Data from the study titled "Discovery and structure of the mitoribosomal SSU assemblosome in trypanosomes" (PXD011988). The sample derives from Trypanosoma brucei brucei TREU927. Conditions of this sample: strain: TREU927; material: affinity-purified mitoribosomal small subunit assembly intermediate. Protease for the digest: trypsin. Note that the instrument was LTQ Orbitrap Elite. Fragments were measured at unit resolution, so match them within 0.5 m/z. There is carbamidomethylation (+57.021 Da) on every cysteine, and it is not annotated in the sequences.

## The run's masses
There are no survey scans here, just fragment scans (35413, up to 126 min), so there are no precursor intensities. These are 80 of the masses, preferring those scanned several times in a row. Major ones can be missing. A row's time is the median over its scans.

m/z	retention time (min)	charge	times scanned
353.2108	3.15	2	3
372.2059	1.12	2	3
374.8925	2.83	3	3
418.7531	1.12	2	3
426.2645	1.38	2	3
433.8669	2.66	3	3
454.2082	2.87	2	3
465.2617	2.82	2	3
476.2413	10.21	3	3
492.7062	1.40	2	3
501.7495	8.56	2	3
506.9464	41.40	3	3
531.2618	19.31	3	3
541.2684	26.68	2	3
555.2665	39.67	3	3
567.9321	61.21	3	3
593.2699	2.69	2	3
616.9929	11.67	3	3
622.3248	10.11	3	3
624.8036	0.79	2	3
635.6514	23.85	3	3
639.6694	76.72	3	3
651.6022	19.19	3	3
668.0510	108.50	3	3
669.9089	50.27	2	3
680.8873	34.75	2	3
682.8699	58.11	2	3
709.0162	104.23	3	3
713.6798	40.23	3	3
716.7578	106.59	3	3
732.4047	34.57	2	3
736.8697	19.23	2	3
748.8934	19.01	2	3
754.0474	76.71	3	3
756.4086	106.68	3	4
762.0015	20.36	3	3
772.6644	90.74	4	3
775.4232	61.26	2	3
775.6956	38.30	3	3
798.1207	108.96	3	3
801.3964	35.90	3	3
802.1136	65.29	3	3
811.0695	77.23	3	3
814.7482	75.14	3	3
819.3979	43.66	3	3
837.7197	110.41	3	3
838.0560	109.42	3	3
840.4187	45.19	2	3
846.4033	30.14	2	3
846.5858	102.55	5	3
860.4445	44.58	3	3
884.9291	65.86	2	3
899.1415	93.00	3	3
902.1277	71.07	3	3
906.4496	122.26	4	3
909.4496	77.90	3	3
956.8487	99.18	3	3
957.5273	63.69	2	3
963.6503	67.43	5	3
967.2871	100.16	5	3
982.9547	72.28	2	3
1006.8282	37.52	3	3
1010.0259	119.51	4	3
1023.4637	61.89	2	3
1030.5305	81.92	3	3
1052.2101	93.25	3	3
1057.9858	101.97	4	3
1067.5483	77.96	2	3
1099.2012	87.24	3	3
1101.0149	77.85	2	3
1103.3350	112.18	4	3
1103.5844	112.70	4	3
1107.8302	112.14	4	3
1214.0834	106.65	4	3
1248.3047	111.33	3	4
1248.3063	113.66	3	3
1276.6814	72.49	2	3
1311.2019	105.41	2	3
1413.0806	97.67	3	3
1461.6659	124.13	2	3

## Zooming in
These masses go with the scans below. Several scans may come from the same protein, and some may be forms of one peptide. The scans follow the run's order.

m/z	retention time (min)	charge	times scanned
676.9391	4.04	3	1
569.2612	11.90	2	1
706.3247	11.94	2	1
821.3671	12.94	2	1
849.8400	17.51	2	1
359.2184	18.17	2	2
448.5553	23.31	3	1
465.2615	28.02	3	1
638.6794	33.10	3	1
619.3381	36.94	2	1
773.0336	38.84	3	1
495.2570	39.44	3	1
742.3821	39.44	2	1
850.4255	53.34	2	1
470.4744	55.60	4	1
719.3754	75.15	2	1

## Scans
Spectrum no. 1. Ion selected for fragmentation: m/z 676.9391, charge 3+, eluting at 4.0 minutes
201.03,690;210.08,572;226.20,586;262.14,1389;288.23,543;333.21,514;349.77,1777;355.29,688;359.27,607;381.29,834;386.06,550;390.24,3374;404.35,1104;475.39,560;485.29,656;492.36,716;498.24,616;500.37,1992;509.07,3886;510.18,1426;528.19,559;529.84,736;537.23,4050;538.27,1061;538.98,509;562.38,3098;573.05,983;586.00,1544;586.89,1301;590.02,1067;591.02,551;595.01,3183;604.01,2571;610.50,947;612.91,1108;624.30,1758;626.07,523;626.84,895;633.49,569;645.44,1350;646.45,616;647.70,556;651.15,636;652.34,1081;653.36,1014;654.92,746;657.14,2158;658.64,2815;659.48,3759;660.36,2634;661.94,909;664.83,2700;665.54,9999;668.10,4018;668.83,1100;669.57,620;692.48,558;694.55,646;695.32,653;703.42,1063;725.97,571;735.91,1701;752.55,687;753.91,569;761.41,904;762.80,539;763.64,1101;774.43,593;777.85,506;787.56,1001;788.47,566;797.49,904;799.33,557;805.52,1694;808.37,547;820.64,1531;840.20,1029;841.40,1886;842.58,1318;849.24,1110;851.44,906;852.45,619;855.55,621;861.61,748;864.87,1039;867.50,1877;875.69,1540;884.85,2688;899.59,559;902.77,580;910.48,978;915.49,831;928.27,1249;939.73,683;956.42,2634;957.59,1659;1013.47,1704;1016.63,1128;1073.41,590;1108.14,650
Likeliest peptide: HATAQDGCDGPNQDGDGASR
ID confidence: 99%
Peak annotations:
  262.14 y2 +SR
  333.21 y3 +A
  390.24 y4 +G
  562.38 y6 +GD
  805.52 y8 +QD
  1016.63 y10 +PN
  509.07 y10²⁺
  537.23 y11²⁺ +G
  595.01 y12²⁺ +D
  703.42 y14²⁺ +GC
  381.29 b4
  624.30 b6 +QD
  841.40 b8 +GC
  956.42 b9 +D
  1013.47 b10 +G
  612.91 b12²⁺ +PN
  820.64 b16²⁺
  492.36 b5-NH3
  668.10 b13-H2O²⁺
  842.58 b8+i
  957.59 b9+i

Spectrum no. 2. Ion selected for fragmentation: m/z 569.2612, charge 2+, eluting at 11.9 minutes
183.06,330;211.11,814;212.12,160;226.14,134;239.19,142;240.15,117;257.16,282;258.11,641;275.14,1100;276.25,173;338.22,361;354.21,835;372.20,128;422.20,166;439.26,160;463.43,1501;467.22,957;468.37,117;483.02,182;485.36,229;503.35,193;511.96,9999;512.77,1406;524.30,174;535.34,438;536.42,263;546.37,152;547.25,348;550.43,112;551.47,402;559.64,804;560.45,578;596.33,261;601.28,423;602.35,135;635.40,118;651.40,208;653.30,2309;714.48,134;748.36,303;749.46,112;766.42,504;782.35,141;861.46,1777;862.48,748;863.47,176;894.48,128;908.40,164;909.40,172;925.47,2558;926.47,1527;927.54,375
Likeliest peptide: ENQLGEEYR
ID confidence: 99%
Peak annotations:
  338.22 y2 +YR
  467.22 y3 +E
  596.33 y4 +E
  653.30 y5 +G
  766.42 y6 +L
  485.36 b4
  748.36 y6-H2O
  354.21 b3-H2O

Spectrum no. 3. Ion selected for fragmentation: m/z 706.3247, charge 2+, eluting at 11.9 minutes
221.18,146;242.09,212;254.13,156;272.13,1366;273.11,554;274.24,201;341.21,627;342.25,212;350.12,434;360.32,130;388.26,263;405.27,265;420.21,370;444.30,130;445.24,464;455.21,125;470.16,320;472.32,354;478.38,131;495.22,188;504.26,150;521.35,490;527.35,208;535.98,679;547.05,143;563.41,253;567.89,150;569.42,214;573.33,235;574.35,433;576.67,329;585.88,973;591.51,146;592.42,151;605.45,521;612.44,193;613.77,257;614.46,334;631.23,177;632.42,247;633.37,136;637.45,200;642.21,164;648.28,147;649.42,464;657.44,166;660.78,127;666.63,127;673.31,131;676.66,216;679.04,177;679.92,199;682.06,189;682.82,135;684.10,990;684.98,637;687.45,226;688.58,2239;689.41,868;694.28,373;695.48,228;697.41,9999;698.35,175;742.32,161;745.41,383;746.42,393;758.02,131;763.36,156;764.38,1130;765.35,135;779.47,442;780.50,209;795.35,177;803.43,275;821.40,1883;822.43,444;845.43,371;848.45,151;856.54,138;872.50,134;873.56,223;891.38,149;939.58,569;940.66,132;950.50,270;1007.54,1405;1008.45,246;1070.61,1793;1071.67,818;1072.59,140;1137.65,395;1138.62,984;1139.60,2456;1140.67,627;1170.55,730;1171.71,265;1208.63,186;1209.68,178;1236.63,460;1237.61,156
Likeliest peptide: QLYGEGN[Deamidated]GATSSAR
ID confidence: 99%
Peak annotations:
  420.21 y4
  521.35 y5 +T
  649.42 y7 +GA
  764.38 y8 +N[Deamidated]
  821.40 y9 +G
  950.50 y10 +E
  1007.54 y11 +G
  1170.55 y12 +Y
  585.88 y12²⁺
  242.09 b2 +QL
  405.27 b3 +Y
  632.42 y7-NH3
  388.26 b3-NH3
  445.24 b4-NH3
  573.33 b5-H2O
  745.41 b7-H2O
  873.56 b9-H2O
  563.41 a5
  1138.62 a12
  697.41 precursor-H2O²⁺
  633.37 y7-NH3+i
  765.35 y8+i
  822.43 y9+i
  1008.45 y11+i
  1171.71 y12+i

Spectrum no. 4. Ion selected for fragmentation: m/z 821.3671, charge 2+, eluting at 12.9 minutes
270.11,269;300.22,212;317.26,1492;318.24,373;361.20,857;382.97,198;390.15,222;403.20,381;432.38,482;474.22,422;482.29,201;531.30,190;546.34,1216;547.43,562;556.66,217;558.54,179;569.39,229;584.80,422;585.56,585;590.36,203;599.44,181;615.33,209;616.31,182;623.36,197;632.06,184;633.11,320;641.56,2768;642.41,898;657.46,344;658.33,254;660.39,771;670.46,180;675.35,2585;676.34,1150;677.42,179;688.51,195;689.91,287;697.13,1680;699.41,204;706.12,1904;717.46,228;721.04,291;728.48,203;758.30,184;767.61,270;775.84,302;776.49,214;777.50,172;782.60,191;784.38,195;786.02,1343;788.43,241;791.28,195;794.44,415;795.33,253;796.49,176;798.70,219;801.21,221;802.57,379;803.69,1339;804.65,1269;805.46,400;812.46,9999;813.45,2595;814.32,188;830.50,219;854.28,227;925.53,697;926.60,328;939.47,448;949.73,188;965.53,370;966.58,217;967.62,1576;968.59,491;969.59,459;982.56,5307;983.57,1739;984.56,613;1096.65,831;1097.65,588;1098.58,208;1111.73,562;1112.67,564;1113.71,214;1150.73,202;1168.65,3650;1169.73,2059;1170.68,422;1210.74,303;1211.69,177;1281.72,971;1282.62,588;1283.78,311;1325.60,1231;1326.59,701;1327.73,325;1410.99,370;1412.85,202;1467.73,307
Likeliest peptide: ACELGEGLHENDAAR
ID confidence: 99%
Peak annotations:
  317.26 y3 +AAR
  432.38 y4 +D
  546.34 y5 +N
  675.35 y6 +E
  925.53 y8 +LH
  982.56 y9 +G
  1111.73 y10 +E
  1168.65 y11 +G
  1281.72 y12 +L
  641.56 y12²⁺
  706.12 y13²⁺ +E
  786.02 y14²⁺ +C
  361.20 b3 +ACE
  474.22 b4 +L
  531.30 b5 +G
  660.39 b6 +E
  717.46 b7 +G
  830.50 b8 +L
  967.62 b9 +H
  1096.65 b10 +E
  1210.74 b11 +N
  1325.60 b12 +D
  1467.73 b14 +AA
  300.22 y3-NH3
  657.46 y6-H2O
  794.44 y7-H2O
  965.53 y9-NH3
  697.13 y13-H2O²⁺
  699.41 b7-H2O
  939.47 a9
  547.43 y5+i
  676.34 y6+i
  926.60 y8+i
  966.58 y9-NH3+i
  968.59 b9+i
  983.57 y9+i
  1097.65 b10+i
  1169.73 y11+i
  1211.69 b11+i
  1282.62 y12+i
  1326.59 b12+i

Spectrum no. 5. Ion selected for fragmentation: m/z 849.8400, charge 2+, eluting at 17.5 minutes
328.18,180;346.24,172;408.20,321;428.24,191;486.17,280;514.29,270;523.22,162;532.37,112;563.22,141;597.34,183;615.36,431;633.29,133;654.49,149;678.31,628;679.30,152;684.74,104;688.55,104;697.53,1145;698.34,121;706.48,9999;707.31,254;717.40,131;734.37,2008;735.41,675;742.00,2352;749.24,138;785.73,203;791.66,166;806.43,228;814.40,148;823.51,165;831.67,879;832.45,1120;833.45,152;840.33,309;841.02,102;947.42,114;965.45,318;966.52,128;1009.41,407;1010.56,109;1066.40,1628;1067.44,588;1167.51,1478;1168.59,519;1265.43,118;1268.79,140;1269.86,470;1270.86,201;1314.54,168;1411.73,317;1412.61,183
Likeliest peptide: ESAPFTGCDPNDCTK
ID confidence: 99%
Peak annotations:
  408.20 y3 +CTK
  523.22 y4 +D
  734.37 y6 +PN
  1009.41 y8 +CD
  1066.40 y9 +G
  1167.51 y10 +T
  1411.73 y12 +PF
  706.48 y12²⁺
  742.00 y13²⁺ +A
  965.45 b9
  697.53 y12-H2O²⁺
  514.29 b5-H2O
  615.36 b6-H2O
  832.45 b8-H2O or y7-NH3
  735.41 y6+i
  966.52 b9+i
  1010.56 y8+i
  1067.44 y9+i
  1168.59 y10+i
  1412.61 y12+i

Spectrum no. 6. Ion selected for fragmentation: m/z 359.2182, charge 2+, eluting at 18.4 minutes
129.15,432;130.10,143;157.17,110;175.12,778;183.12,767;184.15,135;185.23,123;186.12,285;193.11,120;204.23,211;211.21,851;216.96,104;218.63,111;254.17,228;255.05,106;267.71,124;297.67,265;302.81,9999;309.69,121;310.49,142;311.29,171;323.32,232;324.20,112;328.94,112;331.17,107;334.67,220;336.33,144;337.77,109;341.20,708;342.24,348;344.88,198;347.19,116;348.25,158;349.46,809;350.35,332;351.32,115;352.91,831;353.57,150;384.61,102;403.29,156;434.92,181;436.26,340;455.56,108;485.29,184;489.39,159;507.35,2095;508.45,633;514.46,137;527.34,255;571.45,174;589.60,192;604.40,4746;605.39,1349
Likeliest peptide: IPFGVGK
ID confidence: 95%
Peak annotations:
  204.23 y2 +GK
  507.35 y5 +FGV
  254.17 y5²⁺
  604.40 y6 +P
  302.81 y6²⁺
  211.21 b2 +IP
  129.15 y1-H2O
  186.12 y2-H2O
  341.20 b3-NH3
  183.12 a2
  508.45 y5+i
  605.39 y6+i

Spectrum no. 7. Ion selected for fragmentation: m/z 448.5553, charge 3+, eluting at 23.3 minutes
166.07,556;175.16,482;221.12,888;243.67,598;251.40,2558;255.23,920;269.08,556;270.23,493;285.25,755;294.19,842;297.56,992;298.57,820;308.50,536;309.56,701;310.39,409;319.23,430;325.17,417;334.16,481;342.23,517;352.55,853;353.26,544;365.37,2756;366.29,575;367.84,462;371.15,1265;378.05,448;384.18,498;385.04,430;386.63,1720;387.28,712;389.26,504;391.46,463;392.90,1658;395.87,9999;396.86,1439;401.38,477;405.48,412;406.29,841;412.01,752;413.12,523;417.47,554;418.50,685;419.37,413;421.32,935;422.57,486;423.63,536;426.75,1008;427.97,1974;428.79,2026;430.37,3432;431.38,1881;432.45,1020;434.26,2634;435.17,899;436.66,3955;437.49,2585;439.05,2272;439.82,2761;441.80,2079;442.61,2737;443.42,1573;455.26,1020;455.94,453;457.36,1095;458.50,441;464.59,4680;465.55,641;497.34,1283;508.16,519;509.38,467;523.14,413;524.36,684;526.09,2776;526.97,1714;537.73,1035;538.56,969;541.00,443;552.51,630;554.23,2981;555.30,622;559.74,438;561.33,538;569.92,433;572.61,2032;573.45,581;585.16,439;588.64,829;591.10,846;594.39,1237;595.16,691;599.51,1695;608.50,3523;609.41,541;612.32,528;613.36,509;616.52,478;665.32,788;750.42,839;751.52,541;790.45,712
Likeliest peptide: [Gln->pyro-Glu]-QGTFHPVHYFK
ID confidence: 99%
Peak annotations:
  294.19 y2 +FK
  457.36 y3 +Y
  594.39 y4 +H
  790.45 y6 +PV
  395.87 y6²⁺
  464.59 y7²⁺ +H
  537.73 y8²⁺ +F
  588.64 y9²⁺ +T
  554.23 b5
  750.42 b7 +PV
  599.51 b10²⁺ +HYF
  442.61 precursor-H2O³⁺
  458.50 y3+i
  555.30 b5+i

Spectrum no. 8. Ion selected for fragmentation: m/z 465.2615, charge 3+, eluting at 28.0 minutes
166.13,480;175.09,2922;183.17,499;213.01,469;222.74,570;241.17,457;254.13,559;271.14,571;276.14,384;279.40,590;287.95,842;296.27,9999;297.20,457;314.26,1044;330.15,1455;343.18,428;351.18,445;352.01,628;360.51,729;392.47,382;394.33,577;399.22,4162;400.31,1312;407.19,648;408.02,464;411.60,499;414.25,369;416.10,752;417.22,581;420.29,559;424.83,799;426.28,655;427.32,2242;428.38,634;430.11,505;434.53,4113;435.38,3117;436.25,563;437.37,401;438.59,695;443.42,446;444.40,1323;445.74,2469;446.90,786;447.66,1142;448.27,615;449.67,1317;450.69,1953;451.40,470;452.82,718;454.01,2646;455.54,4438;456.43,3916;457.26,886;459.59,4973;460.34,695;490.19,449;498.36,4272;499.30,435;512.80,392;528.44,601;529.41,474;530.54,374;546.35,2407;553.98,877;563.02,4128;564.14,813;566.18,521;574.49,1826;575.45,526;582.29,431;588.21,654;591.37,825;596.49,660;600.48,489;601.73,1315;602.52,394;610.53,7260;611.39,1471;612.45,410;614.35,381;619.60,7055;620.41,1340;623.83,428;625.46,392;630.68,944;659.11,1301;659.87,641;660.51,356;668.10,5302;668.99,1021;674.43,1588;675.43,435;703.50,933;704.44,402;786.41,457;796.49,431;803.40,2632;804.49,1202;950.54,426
Likeliest peptide: RLEFQEFIRR
ID confidence: 99%
Peak annotations:
  175.09 y1 +R
  444.40 y3 +IR
  591.37 y4 +F
  296.27 y4²⁺
  424.83 y6²⁺ +QE
  498.36 y7²⁺ +F
  563.02 y8²⁺ +E
  619.60 y9²⁺ +L
  399.22 b3 +RLE
  546.35 b4 +F
  674.43 b5 +Q
  803.40 b6 +E
  950.54 b7 +F
  610.53 b9²⁺ +IR
  314.26 y2-NH3
  426.28 y3-H2O
  427.32 y3-NH3
  553.98 y8-H2O²⁺
  459.59 precursor-H2O³⁺
  400.31 b3+i
  428.38 y3-NH3+i
  675.43 b5+i
  804.49 b6+i

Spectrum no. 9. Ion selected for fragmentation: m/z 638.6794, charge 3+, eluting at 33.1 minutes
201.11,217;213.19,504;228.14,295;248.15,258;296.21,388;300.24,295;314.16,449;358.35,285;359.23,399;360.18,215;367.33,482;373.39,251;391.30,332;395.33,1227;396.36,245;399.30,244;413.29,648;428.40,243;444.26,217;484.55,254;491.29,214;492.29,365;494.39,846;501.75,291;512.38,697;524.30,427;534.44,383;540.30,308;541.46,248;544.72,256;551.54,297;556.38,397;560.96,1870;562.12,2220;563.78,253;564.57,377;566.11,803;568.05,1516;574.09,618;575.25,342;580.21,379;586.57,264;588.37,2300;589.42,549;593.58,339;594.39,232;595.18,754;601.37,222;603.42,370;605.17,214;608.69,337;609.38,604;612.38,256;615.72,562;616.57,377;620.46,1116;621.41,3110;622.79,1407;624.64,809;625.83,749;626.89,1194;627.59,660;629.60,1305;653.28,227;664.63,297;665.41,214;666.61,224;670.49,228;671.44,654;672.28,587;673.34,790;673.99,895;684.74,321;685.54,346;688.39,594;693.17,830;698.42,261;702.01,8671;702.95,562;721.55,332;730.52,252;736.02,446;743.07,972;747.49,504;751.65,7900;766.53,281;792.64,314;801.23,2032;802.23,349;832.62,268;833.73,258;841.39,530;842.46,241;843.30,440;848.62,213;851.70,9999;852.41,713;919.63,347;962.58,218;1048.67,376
Likeliest peptide: IVTVVGNTPMTAHGYVVR
ID confidence: 99%
Peak annotations:
  373.39 y3 +VVR
  730.52 y6 +HGY
  566.11 y10²⁺
  702.01 y13²⁺ +GNT
  751.65 y14²⁺ +V
  851.70 y16²⁺ +TV
  568.05 y16³⁺
  213.19 b2 +IV
  314.16 b3 +T
  413.29 b4 +V
  512.38 b5 +V
  562.12 y16-H2O³⁺
  395.33 b4-H2O
  494.39 b5-H2O
  693.17 y13-H2O²⁺ or y13-NH3²⁺
  801.23 y15²⁺ or y7
  396.36 b4-H2O+i

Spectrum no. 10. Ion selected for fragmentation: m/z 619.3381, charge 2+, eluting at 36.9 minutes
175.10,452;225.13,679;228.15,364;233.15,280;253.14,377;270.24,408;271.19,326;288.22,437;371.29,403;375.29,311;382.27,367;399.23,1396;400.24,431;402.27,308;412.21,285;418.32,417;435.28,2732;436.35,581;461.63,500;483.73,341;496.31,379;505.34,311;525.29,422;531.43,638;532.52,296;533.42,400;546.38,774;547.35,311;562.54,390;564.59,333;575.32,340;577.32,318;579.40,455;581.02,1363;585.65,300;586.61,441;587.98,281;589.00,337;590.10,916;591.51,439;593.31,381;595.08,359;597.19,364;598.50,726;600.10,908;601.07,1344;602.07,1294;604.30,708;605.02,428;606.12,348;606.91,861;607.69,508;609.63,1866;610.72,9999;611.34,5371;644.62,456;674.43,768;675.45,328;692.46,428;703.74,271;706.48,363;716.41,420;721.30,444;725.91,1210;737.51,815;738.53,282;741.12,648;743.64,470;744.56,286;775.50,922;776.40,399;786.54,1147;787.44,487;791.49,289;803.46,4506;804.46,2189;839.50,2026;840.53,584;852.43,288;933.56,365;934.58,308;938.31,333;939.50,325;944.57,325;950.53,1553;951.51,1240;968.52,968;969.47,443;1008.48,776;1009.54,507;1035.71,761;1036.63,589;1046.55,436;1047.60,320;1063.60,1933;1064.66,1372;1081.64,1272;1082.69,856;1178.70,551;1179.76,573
Relative to scan 8, this peptide measures about 156.10 Da lighter. The peaks in common include scan 8's b3, b6, b7 and y1. Moved by the same mass: scan 8's y3 to 288.22 (y2 here), y4 to 435.28 (y3 here).
Likeliest peptide: RLEFQEFIR
ID confidence: 99%
Peak annotations:
  175.10 y1 +R
  288.22 y2 +I
  435.28 y3 +F
  692.46 y5 +QE
  839.50 y6 +F
  968.52 y7 +E
  1081.64 y8 +L
  399.23 b3 +RLE
  803.46 b6 +FQE
  950.53 b7 +F
  1063.60 b8 +I
  418.32 y3-NH3
  253.14 b2-NH3
  382.27 b3-NH3
  933.56 b7-NH3
  1046.55 b8-NH3
  371.29 a3
  775.50 a6
  610.72 precursor-H2O²⁺
  400.24 b3+i
  436.35 y3+i
  804.46 b6+i
  840.53 y6+i
  969.47 y7+i
  1047.60 b8-NH3+i
  1064.66 b8+i
  1082.69 y8+i

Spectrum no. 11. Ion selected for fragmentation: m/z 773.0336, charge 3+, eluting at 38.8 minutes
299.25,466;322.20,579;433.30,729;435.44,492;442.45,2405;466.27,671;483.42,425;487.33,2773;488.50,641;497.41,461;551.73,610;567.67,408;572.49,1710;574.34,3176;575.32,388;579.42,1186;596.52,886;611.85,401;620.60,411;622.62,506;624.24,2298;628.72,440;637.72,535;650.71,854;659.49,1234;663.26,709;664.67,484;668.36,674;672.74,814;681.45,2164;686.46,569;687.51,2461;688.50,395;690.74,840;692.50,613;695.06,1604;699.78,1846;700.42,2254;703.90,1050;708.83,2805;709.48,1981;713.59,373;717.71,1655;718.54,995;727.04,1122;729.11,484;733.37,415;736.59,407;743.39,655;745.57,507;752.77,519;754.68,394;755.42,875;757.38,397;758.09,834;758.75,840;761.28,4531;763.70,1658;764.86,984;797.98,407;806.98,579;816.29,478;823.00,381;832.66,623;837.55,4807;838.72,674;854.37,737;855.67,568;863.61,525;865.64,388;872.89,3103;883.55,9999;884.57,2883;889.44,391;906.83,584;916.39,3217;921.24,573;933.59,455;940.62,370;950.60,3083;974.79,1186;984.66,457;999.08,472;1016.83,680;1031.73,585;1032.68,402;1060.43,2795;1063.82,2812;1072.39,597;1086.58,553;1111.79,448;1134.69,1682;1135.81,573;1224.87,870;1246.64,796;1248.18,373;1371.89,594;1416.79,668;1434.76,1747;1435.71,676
Likeliest peptide: VVSWCMHSVCSTPVLSPSQR
ID confidence: 99%
Peak annotations:
  487.33 y4
  574.34 y5 +S
  687.51 y6 +L
  883.55 y8 +PV
  442.45 y8²⁺
  984.66 y9 +T
  709.48 y13²⁺
  1060.43 y18²⁺
  1086.58 b9
  1246.64 b10 +C
  624.24 b10²⁺
  1434.76 b12 +ST
  717.71 b12²⁺
  872.89 b15²⁺ +PVL
  916.39 b16²⁺ +S
  865.64 y8-H2O
  700.42 y13-H2O²⁺
  488.50 y4+i
  575.32 y5+i
  688.50 y6+i
  884.57 y8+i
  1435.71 b12+i

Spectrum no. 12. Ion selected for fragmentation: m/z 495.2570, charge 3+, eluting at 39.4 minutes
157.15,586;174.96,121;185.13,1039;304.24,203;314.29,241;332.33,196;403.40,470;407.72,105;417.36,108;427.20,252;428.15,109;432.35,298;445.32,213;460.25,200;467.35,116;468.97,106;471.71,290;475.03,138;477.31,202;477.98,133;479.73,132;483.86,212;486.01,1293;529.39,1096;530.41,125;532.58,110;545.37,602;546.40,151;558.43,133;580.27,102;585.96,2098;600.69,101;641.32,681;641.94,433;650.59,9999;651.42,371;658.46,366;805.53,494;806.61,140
Likeliest peptide: ALELSGVEHEMLR
ID confidence: 99%
Peak annotations:
  486.01 y8²⁺
  529.39 y9²⁺ +S
  585.96 y10²⁺ +L
  650.59 y11²⁺ +E
  471.71 y12³⁺ +L
  185.13 b2 +AL
  314.29 b3 +E
  427.20 b4 +L
  641.32 y11-H2O²⁺

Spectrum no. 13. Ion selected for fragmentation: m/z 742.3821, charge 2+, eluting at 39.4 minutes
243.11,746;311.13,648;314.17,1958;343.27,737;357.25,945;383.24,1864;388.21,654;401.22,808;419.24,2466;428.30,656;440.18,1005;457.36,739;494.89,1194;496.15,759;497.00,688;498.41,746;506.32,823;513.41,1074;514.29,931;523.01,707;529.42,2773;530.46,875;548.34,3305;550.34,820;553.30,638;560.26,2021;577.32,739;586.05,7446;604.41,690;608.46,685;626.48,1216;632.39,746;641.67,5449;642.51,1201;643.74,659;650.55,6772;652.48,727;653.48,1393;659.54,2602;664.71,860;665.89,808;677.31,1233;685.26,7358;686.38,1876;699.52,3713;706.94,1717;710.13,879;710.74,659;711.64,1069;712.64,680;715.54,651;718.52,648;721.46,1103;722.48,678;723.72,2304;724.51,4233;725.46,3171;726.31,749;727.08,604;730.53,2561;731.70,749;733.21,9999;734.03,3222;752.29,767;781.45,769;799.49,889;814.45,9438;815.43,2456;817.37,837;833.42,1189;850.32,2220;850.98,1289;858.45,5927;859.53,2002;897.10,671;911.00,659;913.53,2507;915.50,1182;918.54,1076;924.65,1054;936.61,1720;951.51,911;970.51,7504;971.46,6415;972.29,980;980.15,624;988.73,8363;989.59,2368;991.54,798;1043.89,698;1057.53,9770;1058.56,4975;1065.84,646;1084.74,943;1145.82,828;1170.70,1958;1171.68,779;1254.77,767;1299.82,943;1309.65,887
The same neutral mass as scan 12, in a different charge state and at about the same time. The peaks in common include that scan's b3, y9²⁺, y10²⁺ and y11²⁺.
Likeliest peptide: ALELSGVEHEMLR
ID confidence: 99%
Peak annotations:
  419.24 y3 +MLR
  548.34 y4 +E
  685.26 y5 +H
  814.45 y6 +E
  913.53 y7 +V
  457.36 y7²⁺
  970.51 y8 +G
  1057.53 y9 +S
  529.42 y9²⁺
  1170.70 y10 +L
  586.05 y10²⁺
  650.55 y11²⁺ +E
  706.94 y12²⁺ +L
  314.17 b3 +ALE
  514.29 b5 +LS
  799.49 b8 +GVE
  936.61 b9 +H
  1309.65 b12 +EML
  401.22 y3-H2O
  553.30 b6-H2O
  652.48 b7-H2O
  781.45 b8-H2O
  918.54 b9-H2O
  733.21 precursor-H2O²⁺
  686.38 y5+i
  815.43 y6+i
  1058.56 y9+i
  1171.68 y10+i

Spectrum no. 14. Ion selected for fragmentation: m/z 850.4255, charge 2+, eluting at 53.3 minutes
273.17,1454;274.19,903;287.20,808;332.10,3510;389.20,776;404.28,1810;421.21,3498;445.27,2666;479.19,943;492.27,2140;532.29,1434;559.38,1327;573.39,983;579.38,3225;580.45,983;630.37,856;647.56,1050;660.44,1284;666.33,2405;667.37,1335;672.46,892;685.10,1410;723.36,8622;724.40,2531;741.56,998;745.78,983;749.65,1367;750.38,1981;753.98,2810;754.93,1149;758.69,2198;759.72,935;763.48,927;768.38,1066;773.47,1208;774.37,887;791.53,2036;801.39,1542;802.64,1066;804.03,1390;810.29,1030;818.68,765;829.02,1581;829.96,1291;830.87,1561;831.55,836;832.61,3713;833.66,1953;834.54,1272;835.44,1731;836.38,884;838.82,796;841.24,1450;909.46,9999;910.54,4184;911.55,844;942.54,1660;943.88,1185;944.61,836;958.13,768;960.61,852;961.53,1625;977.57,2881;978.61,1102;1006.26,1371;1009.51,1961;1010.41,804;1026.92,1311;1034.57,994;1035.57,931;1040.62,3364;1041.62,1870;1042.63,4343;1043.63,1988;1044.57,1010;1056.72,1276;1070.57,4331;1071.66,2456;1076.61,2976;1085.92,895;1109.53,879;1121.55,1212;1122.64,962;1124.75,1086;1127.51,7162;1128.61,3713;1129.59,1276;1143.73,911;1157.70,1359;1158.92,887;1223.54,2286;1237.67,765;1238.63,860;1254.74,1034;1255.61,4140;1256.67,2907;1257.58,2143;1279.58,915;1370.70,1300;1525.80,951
Likeliest peptide: ALFIQSMGEGSSAFVR
ID confidence: 99%
Peak annotations:
  274.19 y2 +VR
  421.21 y3 +F
  492.27 y4 +A
  579.38 y5 +S
  666.33 y6 +S
  723.36 y7 +G
  909.46 y9 +GE
  1040.62 y10 +M
  1127.51 y11 +S
  1255.61 y12 +Q
  332.10 b3 +ALF
  445.27 b4 +I
  573.39 b5 +Q
  660.44 b6 +S
  791.53 b7 +M
  977.57 b9 +GE
  1034.57 b10 +G
  1121.55 b11 +S
  1279.58 b13 +SA
  1525.80 b15 +FV
  1109.53 y11-H2O
  1237.67 y12-H2O
  773.47 b7-H2O
  763.48 a7
  580.45 y5+i
  667.37 y6+i
  724.40 y7+i
  910.54 y9+i
  978.61 b9+i
  1041.62 y10+i
  1122.64 b11+i
  1128.61 y11+i
  1256.67 y12+i

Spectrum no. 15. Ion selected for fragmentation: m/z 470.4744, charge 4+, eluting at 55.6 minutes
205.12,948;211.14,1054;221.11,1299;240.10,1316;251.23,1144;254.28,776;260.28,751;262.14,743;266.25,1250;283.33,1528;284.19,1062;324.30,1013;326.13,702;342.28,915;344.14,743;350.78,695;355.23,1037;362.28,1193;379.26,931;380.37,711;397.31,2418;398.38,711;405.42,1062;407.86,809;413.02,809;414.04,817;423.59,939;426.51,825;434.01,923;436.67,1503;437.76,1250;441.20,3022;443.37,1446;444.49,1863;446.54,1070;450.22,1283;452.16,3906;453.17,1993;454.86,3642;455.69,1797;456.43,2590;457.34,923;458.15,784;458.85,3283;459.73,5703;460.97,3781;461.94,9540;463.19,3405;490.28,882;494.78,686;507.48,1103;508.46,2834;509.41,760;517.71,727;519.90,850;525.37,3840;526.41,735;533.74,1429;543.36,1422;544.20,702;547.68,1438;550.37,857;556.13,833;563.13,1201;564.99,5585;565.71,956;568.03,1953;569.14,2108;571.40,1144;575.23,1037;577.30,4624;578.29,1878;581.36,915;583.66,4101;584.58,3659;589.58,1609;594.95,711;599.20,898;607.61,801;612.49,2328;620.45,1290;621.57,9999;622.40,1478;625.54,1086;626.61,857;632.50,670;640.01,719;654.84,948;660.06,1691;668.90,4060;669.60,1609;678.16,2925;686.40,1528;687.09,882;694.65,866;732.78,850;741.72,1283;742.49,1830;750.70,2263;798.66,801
Likeliest peptide: unknown

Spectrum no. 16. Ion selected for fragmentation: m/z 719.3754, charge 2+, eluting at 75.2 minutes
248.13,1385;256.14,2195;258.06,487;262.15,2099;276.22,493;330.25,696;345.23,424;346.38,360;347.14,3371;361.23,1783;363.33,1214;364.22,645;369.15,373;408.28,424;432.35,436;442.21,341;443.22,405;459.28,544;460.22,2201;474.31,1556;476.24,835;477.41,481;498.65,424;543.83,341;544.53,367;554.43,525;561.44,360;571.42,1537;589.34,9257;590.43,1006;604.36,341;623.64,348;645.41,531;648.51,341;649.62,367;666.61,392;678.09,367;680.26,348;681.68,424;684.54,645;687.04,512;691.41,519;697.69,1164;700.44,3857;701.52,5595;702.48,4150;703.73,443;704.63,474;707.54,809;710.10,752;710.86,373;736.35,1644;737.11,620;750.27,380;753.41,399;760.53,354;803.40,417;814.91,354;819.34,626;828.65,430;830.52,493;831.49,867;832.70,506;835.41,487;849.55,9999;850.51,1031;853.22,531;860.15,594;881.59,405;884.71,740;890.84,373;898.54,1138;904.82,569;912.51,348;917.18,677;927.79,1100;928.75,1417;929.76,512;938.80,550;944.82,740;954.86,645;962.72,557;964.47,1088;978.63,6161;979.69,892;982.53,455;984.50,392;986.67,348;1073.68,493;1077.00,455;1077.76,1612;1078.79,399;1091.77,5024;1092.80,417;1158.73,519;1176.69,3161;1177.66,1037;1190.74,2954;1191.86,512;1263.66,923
Likeliest peptide: SCVLEFLDLVSR
ID confidence: 99%
Peak annotations:
  262.15 y2 +SR
  361.23 y3 +V
  474.31 y4 +L
  702.48 y6 +LD
  849.55 y7 +F
  978.63 y8 +E
  1091.77 y9 +L
  1190.74 y10 +V
  248.13 b2 +SC
  347.14 b3 +V
  460.22 b4 +L
  736.35 b6 +EF
  964.47 b8 +LD
  1176.69 b10 +LV
  1263.66 b11 +S
  684.54 y6-H2O
  1073.68 y9-H2O
  442.21 b4-H2O
  1158.73 b10-H2O
  432.35 a4
  571.42 y5-H2O or b5-H2O
  589.34 y5 or b5
  831.49 b7-H2O or y7-H2O
  850.51 y7+i
  979.69 y8+i
  1092.80 y9+i
  1177.66 b10+i
  1191.86 y10+i

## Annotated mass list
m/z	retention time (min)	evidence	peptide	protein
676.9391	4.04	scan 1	HATAQDGCDGPNQDGDGASR	25N14.60
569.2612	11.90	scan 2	ENQLGEEYR	25N14.60
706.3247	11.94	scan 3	QLYGEGN[Deamidated]GATSSAR	25N14.60
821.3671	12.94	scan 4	ACELGEGLHENDAAR	25N14.60
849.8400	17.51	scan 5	ESAPFTGCDPNDCTK	25N14.60
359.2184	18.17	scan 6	IPFGVGK	25N14.60
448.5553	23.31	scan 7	[Gln->pyro-Glu]-QGTFHPVHYFK	25N14.60
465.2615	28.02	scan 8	RLEFQEFIRR	25N14.60
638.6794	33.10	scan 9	IVTVVGNTPMTAHGYVVR	25N14.60
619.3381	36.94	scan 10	RLEFQEFIR	25N14.60
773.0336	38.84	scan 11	VVSWCMHSVCSTPVLSPSQR	25N14.60
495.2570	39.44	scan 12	ALELSGVEHEMLR	25N14.60
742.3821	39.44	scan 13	ALELSGVEHEMLR	25N14.60
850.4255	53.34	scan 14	ALFIQSMGEGSSAFVR	25N14.60
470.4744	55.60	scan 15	unassigned	-
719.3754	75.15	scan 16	SCVLEFLDLVSR	25N14.60

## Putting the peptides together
- Scans 1, 2, 3, 4, 5, 6, 7, 8, 9, 10, 11, 12, 13, 14 and 16: 14 peptides of Uncharacterized protein (25N14.60, Q586L4). These scans cover residues 104-128, 243-251, 271-290, 331-360, 365-380, 398-408, 441-454, 474-493, 510-516, 660-674 and 678-690 of its 711 residues.